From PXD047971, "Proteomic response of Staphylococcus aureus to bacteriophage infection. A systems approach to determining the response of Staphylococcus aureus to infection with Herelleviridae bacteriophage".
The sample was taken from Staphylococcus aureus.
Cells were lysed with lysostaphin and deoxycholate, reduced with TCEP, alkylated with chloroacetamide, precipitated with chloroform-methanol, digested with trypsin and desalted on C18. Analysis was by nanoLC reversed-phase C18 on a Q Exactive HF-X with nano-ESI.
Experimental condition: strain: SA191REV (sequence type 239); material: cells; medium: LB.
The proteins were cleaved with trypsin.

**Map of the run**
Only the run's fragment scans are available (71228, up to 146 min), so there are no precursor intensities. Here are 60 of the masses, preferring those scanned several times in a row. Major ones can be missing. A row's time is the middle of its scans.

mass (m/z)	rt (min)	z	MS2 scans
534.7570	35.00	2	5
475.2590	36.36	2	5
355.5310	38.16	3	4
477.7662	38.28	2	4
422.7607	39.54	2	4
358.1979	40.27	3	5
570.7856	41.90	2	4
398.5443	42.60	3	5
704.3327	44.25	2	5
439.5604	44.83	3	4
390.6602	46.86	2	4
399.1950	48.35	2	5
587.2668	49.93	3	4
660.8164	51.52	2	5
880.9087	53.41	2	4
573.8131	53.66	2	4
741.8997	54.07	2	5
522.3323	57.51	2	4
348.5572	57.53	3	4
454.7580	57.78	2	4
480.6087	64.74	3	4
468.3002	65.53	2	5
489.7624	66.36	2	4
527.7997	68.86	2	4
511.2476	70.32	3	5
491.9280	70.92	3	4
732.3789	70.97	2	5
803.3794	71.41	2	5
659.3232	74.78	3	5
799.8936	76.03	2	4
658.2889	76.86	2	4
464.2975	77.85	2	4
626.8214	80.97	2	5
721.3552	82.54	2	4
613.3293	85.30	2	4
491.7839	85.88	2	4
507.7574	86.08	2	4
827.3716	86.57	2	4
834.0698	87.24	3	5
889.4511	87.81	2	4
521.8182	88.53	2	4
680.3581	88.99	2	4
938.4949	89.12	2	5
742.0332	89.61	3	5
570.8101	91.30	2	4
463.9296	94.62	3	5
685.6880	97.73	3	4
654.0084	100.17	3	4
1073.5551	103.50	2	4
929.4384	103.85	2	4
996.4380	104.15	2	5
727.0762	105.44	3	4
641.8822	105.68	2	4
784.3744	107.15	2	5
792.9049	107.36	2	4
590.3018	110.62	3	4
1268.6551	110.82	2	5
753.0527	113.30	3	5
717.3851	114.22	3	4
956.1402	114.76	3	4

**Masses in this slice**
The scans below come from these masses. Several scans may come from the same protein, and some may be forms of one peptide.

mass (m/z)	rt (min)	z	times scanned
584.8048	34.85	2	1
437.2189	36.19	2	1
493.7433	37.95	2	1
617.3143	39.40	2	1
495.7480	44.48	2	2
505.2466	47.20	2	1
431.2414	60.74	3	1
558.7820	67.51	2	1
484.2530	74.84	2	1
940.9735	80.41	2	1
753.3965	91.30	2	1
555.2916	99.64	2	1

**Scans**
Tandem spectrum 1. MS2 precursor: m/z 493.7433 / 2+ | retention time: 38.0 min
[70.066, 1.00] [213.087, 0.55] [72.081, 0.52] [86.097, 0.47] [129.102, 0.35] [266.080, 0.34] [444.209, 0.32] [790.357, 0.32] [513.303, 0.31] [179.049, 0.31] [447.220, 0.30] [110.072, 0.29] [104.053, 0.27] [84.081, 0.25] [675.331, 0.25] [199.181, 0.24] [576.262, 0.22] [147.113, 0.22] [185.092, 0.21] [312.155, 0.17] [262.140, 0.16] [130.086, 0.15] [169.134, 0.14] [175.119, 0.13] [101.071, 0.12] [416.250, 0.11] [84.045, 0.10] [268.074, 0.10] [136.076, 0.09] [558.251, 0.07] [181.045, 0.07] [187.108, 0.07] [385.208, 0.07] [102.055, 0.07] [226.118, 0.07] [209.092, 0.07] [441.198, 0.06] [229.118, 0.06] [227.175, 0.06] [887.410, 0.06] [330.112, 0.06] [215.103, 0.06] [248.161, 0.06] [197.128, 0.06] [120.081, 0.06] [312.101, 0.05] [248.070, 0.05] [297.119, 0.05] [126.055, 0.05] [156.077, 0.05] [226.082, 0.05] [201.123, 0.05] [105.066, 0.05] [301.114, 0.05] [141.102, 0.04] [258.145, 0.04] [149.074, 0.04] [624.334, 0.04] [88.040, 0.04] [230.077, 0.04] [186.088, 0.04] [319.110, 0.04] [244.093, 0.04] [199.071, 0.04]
Labelled peaks:
70.066 → immonium P
72.081 → immonium V
129.102 → y1-H2O
444.209 → y8^2
790.357 → y7
447.220 → y4
84.081 → immonium K-NH3
675.331 → y6
576.262 → y5
147.113 → y1
312.155 → b3
262.140 → y2
130.086 → y1-NH3
169.134 → a2
101.071 → immonium Q
84.045 → immonium E-H2O
558.251 → y5-H2O
102.055 → immonium E
441.198 → PDVE internal
887.410 → y8
197.128 → b2
301.114 → GQD internal
88.040 → immonium D
Assignment: VPDVEGQDK
Confidence: near certain
Protein: Penicillin binding protein 1 (pbp1, A0A218M136)

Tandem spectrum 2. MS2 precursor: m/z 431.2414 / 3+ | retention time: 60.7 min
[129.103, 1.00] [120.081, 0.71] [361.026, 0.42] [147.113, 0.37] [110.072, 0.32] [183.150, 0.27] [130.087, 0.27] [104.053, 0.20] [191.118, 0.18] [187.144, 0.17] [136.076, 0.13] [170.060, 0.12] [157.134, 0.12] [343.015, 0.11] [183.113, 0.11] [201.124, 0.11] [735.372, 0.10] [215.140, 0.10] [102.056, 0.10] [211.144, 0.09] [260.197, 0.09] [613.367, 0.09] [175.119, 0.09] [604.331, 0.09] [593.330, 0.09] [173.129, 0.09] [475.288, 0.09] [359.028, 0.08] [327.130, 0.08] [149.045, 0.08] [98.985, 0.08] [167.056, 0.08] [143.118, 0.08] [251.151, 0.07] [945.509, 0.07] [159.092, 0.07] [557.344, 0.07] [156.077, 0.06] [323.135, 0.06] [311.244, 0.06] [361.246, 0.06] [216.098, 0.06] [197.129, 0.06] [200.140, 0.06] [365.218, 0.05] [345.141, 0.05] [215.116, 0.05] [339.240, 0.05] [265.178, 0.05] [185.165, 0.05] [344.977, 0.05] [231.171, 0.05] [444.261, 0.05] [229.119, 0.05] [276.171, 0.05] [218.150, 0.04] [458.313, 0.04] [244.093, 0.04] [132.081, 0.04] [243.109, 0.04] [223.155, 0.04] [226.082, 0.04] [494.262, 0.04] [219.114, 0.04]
Labelled peaks:
129.103 → y1-H2O
120.081 → immonium F
147.113 → y1
130.087 → y1-NH3
104.053 → immonium M
191.118 → a2
735.372 → y6
102.056 → immonium E
260.197 → y2
604.331 → y5
475.288 → y4
327.130 → ENT-H2O internal
945.509 → y8
557.344 → b5
361.246 → y3
345.141 → ENT internal
339.240 → KPI internal
444.261 → b4
219.114 → b2
Assignment: AFKPIMENTLK
Confidence: near certain
Protein: Penicillin binding protein 1 (pbp1, A0A218M136)

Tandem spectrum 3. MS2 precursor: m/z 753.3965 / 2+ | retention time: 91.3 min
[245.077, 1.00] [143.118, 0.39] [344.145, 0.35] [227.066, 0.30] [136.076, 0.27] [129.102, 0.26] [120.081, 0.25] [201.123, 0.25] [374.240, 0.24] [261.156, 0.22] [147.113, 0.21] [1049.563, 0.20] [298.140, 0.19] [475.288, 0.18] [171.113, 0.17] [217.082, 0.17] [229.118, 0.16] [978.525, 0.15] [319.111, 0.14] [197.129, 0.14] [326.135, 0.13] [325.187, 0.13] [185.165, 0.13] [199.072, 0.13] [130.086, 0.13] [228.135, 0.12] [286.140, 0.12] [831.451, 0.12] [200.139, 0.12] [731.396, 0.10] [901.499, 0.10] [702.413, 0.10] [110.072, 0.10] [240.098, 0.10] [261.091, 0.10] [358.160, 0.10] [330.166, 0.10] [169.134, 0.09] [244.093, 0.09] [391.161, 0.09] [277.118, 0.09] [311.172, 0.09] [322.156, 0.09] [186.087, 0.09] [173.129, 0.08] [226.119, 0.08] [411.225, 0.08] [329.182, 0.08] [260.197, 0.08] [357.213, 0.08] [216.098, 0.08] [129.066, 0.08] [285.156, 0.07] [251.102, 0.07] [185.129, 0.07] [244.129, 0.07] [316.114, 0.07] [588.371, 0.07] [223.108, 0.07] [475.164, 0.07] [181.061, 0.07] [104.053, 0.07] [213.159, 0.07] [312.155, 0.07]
Labelled peaks:
245.077 → b2
344.145 → b3
227.066 → b2-H2O
129.102 → y1-H2O
120.081 → immonium F
374.240 → y3
147.113 → y1
1049.563 → y9
475.288 → y4
217.082 → a2
978.525 → y8
326.135 → b3-H2O
185.165 → VI-CO internal
130.086 → y1-NH3
228.135 → NL internal
831.451 → y7
200.139 → NL-CO internal
702.413 → y6
244.093 → EN internal
391.161 → FEN internal
277.118 → FE internal
311.172 → NLT-H2O internal
329.182 → NLT internal
260.197 → y2
357.213 → y3-NH3
216.098 → TN internal
185.129 → IA internal
588.371 → y5
213.159 → VI internal
Assignment: EDVIAFENLTNIK
Confidence: near certain
Protein: Penicillin binding protein 1 (pbp1, A0A218M136)

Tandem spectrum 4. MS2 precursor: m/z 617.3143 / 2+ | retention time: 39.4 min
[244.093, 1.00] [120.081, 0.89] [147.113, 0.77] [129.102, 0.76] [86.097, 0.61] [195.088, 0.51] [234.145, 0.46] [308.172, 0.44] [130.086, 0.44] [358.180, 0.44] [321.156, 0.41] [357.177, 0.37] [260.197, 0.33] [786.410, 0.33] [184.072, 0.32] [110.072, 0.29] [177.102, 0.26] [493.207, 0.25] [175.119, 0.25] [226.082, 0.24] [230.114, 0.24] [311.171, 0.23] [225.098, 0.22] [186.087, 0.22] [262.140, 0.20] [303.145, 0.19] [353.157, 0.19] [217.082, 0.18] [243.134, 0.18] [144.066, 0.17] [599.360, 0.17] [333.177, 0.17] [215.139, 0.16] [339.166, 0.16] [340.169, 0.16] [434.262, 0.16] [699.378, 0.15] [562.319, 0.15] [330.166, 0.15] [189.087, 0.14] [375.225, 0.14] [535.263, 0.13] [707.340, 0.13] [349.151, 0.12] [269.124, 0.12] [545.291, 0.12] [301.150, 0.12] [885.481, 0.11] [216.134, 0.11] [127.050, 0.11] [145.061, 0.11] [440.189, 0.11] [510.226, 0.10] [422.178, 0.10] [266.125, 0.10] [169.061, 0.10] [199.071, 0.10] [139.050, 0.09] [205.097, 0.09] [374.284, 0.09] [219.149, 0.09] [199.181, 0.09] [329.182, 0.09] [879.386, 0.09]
Labelled peaks:
120.081 → immonium F
147.113 → y1
129.102 → y1-H2O
86.097 → immonium L/I
234.145 → y2
130.086 → y1-NH3
321.156 → a4
786.410 → y7
184.072 → b3-H2O
110.072 → immonium H
311.171 → QSI-H2O internal
353.157 → SHQ internal
434.262 → y4
699.378 → y6
562.319 → y5
535.263 → b11-H2O^2
349.151 → b4
545.291 → y10^2
885.481 → y8
216.134 → y2-H2O
127.050 → b2-H2O
145.061 → b2
440.189 → SHQS internal
329.182 → QSI internal
Assignment: GSGFVSHQSISK
Confidence: near certain
Protein: Penicillin binding protein 1 (pbp1, A0A218M136)

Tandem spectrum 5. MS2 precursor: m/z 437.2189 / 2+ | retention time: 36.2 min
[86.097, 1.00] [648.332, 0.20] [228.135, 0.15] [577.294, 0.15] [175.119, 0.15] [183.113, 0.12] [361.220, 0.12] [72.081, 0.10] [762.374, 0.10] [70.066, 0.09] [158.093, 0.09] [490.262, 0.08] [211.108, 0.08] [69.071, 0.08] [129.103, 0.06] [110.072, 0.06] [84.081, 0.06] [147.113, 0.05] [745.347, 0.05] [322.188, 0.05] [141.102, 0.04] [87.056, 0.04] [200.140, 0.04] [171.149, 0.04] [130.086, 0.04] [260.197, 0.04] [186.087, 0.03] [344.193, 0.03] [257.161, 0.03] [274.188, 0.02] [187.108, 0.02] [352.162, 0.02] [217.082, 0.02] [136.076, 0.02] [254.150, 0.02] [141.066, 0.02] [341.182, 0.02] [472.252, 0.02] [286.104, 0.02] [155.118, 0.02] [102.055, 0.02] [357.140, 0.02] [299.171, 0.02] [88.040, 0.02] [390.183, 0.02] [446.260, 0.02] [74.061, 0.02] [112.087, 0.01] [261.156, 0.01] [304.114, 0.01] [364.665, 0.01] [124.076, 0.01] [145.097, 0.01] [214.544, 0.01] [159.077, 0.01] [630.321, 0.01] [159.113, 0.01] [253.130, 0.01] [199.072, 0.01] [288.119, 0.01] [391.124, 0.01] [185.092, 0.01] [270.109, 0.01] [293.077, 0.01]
Labelled peaks:
86.097 → immonium L/I
70.066 → immonium P
129.103 → y1-H2O
84.081 → immonium K-NH3
147.113 → y1
87.056 → a1
130.086 → y1-NH3
260.197 → y2
102.055 → immonium E
88.040 → immonium D
446.260 → y4
74.061 → immonium T
288.119 → TGE internal
270.109 → TGE-H2O internal
Assignment: NPDTGELK
Confidence: very likely
Protein: Penicillin binding protein 1 (pbp1, A0A218M136)

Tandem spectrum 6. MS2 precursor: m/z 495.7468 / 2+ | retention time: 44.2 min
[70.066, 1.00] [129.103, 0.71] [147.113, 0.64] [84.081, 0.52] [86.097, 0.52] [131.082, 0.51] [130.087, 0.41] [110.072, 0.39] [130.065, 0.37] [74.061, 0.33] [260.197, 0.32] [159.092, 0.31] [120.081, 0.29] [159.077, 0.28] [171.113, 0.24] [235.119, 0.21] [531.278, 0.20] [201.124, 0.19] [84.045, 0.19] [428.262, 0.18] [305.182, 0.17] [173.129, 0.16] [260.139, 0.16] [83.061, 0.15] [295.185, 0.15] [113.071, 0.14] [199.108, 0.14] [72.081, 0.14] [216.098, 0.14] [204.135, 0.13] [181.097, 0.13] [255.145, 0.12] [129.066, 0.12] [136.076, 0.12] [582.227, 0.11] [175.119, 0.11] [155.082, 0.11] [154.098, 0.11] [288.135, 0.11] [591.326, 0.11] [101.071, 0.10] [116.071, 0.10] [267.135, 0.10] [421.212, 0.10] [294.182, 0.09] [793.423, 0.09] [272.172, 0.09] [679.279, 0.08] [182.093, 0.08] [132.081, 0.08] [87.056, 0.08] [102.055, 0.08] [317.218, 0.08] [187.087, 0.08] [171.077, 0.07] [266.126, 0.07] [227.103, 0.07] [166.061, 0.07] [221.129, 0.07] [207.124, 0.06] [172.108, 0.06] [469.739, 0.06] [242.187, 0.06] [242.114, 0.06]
Labelled peaks:
70.066 → immonium P
129.103 → y1-H2O
147.113 → y1
84.081 → immonium K-NH3
130.087 → y1-NH3
74.061 → immonium T
120.081 → immonium F
171.113 → a2
531.278 → y5
84.045 → immonium E-H2O
305.182 → y3
199.108 → b2
204.135 → y2
181.097 → b2-H2O
87.056 → immonium N
102.055 → immonium E
Assignment: PTFNPETGK
Confidence: near certain
Protein: Penicillin binding protein 1 (pbp1, A0A218M136)

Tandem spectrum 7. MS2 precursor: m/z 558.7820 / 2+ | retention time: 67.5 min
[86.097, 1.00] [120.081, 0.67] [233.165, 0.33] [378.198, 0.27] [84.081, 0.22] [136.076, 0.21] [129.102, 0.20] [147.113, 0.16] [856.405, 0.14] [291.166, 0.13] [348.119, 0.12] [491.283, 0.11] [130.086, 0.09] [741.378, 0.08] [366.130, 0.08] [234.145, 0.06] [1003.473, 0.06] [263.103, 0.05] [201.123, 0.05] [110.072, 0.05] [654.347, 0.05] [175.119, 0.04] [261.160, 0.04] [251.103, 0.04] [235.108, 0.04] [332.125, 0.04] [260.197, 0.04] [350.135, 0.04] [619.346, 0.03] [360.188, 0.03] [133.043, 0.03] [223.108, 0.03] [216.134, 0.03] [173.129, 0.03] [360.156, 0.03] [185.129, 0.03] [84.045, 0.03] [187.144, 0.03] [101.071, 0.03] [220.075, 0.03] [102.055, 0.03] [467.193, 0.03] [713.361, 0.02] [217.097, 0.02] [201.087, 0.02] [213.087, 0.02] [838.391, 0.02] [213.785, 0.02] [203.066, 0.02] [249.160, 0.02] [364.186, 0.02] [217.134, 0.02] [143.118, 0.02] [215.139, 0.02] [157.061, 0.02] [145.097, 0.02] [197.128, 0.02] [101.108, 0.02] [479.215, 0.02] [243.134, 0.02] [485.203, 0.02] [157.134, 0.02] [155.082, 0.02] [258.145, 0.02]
Labelled peaks:
86.097 → immonium L/I
120.081 → immonium F
233.165 → a2
378.198 → y4
84.081 → immonium K-NH3
136.076 → immonium Y
129.102 → y1-H2O
147.113 → y1
856.405 → y8
291.166 → y3
348.119 → DSY-H2O internal
491.283 → y5
130.086 → y1-NH3
741.378 → y7
366.130 → DSY internal
234.145 → y2
1003.473 → y9
263.103 → FD internal
201.123 → LS internal
654.347 → y6
261.160 → b2
251.103 → SY internal
235.108 → FD-CO internal
332.125 → FDS-H2O internal
350.135 → FDS internal
360.188 → y4-H2O
223.108 → SY-CO internal
216.134 → y2-H2O
173.129 → LS-CO internal
838.391 → y8-H2O
203.066 → DS internal
364.186 → SYL internal
101.108 → immonium K
479.215 → DSYL internal
258.145 → LSG internal
Assignment: IFDSYLSGSK
Confidence: near certain
Protein: Penicillin binding protein 1 (pbp1, A0A218M136)

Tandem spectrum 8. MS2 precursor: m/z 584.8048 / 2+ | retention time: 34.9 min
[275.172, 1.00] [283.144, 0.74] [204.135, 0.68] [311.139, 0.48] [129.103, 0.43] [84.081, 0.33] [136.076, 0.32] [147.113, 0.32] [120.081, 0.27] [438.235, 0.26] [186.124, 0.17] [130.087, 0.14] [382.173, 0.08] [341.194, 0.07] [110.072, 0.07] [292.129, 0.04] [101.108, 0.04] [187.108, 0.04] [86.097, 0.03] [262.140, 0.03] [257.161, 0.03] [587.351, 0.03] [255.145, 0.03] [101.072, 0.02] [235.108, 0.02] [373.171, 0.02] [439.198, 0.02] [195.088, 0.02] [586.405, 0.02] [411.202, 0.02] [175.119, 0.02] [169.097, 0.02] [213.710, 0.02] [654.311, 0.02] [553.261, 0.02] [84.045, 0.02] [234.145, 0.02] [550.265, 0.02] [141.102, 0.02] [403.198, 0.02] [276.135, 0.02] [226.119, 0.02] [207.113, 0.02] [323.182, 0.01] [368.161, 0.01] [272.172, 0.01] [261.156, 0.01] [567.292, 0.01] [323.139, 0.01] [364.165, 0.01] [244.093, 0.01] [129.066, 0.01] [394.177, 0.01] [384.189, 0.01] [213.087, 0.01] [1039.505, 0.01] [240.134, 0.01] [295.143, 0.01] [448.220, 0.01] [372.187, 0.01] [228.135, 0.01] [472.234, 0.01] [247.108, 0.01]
Labelled peaks:
129.103 → y1-H2O
84.081 → immonium K-NH3
136.076 → immonium Y
147.113 → y1
186.124 → b2
130.087 → y1-NH3
101.108 → a1
86.097 → immonium L/I
262.140 → y2
101.072 → immonium Q
373.171 → y3-NH3
169.097 → b2-NH3
654.311 → y5
553.261 → y4
84.045 → immonium Q-NH3
384.189 → b4-NH3
1039.505 → y9
372.187 → y3-H2O
Assignment: KGTNLTYQDK isolated at M+1
Confidence: near certain
Protein: Penicillin binding protein 1 (pbp1, A0A218M136)

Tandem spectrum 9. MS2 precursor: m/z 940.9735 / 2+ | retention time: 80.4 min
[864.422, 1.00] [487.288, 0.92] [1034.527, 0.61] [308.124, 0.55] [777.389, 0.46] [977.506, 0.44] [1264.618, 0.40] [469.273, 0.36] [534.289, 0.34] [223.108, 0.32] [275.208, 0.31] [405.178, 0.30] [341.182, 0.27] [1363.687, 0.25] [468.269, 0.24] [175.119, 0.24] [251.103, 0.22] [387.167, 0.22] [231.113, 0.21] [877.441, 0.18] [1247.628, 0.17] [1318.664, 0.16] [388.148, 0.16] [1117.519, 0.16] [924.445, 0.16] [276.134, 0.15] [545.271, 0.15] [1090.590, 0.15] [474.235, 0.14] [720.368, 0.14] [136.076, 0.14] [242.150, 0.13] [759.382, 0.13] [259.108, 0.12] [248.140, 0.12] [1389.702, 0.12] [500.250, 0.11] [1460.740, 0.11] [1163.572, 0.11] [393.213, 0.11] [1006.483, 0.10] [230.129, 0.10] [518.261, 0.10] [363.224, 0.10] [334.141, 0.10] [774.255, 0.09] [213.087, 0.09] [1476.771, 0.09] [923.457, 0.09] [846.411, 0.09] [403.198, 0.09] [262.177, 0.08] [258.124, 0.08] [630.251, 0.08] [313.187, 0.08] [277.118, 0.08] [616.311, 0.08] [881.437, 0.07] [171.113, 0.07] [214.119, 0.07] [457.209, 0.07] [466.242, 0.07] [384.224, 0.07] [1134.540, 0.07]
Labelled peaks:
487.288 → y4
308.124 → b3
469.273 → y4-H2O
223.108 → a2
275.208 → y2
405.178 → EGAF internal
341.182 → PDK internal
251.103 → b2
877.441 → y8
1247.628 → y11
1318.664 → y12
1117.519 → y10-NH3
276.134 → GAF internal
545.271 → b6-H2O
474.235 → b5-H2O
136.076 → immonium Y
242.150 → GLA internal
1389.702 → y13
1460.740 → y14
1006.483 → y9
334.141 → AFD internal
403.198 → b4-H2O
313.187 → AIQ internal
616.311 → b7-H2O
214.119 → AAA internal
384.224 → AAIQ internal
1134.540 → y10
Assignment: SYGLAAAIQEGAFDPDKK
Confidence: near certain
Protein: Penicillin binding protein 1 (pbp1, A0A218M136)

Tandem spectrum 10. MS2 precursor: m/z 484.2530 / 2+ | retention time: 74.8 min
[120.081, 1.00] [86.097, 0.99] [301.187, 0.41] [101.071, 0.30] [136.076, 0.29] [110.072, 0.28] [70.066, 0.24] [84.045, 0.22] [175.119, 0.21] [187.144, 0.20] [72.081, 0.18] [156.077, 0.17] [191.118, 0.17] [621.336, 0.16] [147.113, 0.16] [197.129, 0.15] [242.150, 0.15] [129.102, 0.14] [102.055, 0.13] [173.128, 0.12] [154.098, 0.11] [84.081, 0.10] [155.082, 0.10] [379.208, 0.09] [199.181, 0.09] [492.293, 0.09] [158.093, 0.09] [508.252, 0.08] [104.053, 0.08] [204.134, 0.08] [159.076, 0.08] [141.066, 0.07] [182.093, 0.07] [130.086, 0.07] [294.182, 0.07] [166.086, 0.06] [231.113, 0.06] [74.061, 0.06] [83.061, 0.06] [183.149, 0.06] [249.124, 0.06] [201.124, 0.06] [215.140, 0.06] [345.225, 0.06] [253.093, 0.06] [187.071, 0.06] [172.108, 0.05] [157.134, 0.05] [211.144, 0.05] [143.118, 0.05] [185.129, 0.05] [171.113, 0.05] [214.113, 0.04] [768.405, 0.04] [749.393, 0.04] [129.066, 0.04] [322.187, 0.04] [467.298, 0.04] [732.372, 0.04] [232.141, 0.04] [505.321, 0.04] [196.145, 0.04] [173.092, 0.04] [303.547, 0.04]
Labelled peaks:
120.081 → immonium F
86.097 → immonium L/I
101.071 → immonium Q
84.045 → immonium E-H2O
175.119 → y1
191.118 → a2
621.336 → y5
102.055 → immonium E
379.208 → y3
158.093 → y1-NH3
508.252 → y4
749.393 → y6
732.372 → y6-NH3
232.141 → y2
Assignment: AFQIEFGR
Confidence: near certain
Protein: Penicillin binding protein 1 (pbp1, A0A218M136)

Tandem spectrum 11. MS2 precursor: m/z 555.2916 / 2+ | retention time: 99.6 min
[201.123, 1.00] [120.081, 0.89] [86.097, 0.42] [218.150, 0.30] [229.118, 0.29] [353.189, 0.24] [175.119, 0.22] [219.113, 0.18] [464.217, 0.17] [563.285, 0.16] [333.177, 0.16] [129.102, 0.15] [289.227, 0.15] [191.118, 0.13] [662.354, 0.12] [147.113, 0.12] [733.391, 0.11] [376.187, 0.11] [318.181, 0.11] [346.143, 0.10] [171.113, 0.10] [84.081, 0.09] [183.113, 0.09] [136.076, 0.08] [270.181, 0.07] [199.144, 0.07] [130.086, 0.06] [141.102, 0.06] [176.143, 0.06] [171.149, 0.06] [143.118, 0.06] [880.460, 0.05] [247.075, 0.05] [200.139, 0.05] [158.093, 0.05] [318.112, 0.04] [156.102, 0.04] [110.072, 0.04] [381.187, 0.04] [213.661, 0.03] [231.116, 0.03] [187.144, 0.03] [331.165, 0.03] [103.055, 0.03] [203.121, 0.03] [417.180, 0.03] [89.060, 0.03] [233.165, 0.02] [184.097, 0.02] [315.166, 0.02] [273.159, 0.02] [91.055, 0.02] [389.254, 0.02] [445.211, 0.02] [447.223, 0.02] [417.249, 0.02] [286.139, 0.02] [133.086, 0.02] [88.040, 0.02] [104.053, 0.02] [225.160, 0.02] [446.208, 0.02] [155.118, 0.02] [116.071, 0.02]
Labelled peaks:
201.123 → a2
120.081 → immonium F
86.097 → immonium L/I
218.150 → y2
229.118 → b2
219.113 → FA internal
464.217 → y4
563.285 → y5
333.177 → y3
129.102 → y1-H2O
191.118 → FA-CO internal
662.354 → y6
147.113 → y1
733.391 → y7
376.187 → b3
318.181 → FAV internal
346.143 → VMD internal
171.113 → AV internal
84.081 → immonium K-NH3
270.181 → AVV internal
199.144 → VV internal
130.086 → y1-NH3
171.149 → VV-CO internal
143.118 → AV-CO internal
880.460 → y8
247.075 → MD internal
200.139 → y2-H2O
318.112 → MDA internal
231.116 → VM internal
203.121 → VM-CO internal
417.180 → VMDA internal
315.166 → y3-H2O
445.211 → VVMD internal
447.223 → b4
417.249 → FAVV internal
88.040 → a1
104.053 → immonium M
446.208 → y4-H2O
Assignment: DLFAVVMDAK isolated at M+1
Confidence: near certain
Protein: Penicillin binding protein 1 (pbp1, A0A218M136)

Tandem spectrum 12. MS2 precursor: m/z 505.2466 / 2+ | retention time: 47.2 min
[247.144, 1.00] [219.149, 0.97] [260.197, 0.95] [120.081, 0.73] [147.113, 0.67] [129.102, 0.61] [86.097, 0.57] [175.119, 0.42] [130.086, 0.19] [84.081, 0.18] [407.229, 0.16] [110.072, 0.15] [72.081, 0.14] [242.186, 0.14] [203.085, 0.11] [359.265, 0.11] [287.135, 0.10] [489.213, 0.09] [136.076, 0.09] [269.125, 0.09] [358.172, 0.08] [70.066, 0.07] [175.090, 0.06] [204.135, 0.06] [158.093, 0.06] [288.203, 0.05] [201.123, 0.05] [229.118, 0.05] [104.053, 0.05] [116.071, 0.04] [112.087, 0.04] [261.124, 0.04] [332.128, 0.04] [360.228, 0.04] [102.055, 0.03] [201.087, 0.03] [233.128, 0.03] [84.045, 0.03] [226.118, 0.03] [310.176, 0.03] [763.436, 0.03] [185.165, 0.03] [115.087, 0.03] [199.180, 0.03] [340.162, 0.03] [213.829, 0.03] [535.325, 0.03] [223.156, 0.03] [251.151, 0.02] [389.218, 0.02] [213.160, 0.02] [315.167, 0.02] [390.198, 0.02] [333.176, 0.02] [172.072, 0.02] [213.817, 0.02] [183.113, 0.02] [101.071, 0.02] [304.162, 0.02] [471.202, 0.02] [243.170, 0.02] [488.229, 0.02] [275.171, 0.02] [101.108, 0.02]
Labelled peaks: no assignments
Assignment: none found

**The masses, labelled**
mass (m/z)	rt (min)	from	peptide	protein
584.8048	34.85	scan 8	KGTNLTYQDK isolated at M+1	pbp1
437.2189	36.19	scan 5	NPDTGELK	pbp1
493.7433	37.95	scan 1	VPDVEGQDK	pbp1
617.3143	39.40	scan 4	GSGFVSHQSISK	pbp1
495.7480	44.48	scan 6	PTFNPETGK	pbp1
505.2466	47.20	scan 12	unlabelled	-
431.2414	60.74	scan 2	AFKPIMENTLK	pbp1
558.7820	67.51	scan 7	IFDSYLSGSK	pbp1
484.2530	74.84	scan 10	AFQIEFGR	pbp1
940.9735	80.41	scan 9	SYGLAAAIQEGAFDPDKK	pbp1
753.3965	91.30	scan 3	EDVIAFENLTNIK	pbp1
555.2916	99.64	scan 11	DLFAVVMDAK isolated at M+1	pbp1

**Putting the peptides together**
- Scans 1, 2, 3, 4, 5, 6, 7, 8, 9, 10 and 11: 11 peptides of Penicillin binding protein 1 (pbp1, A0A218M136). These scans cover residues 133-150, 187-194, 202-211, 267-276, 287-295, 318-335, 573-583, 602-610, 669-681 and 686-697 of its 744 residues.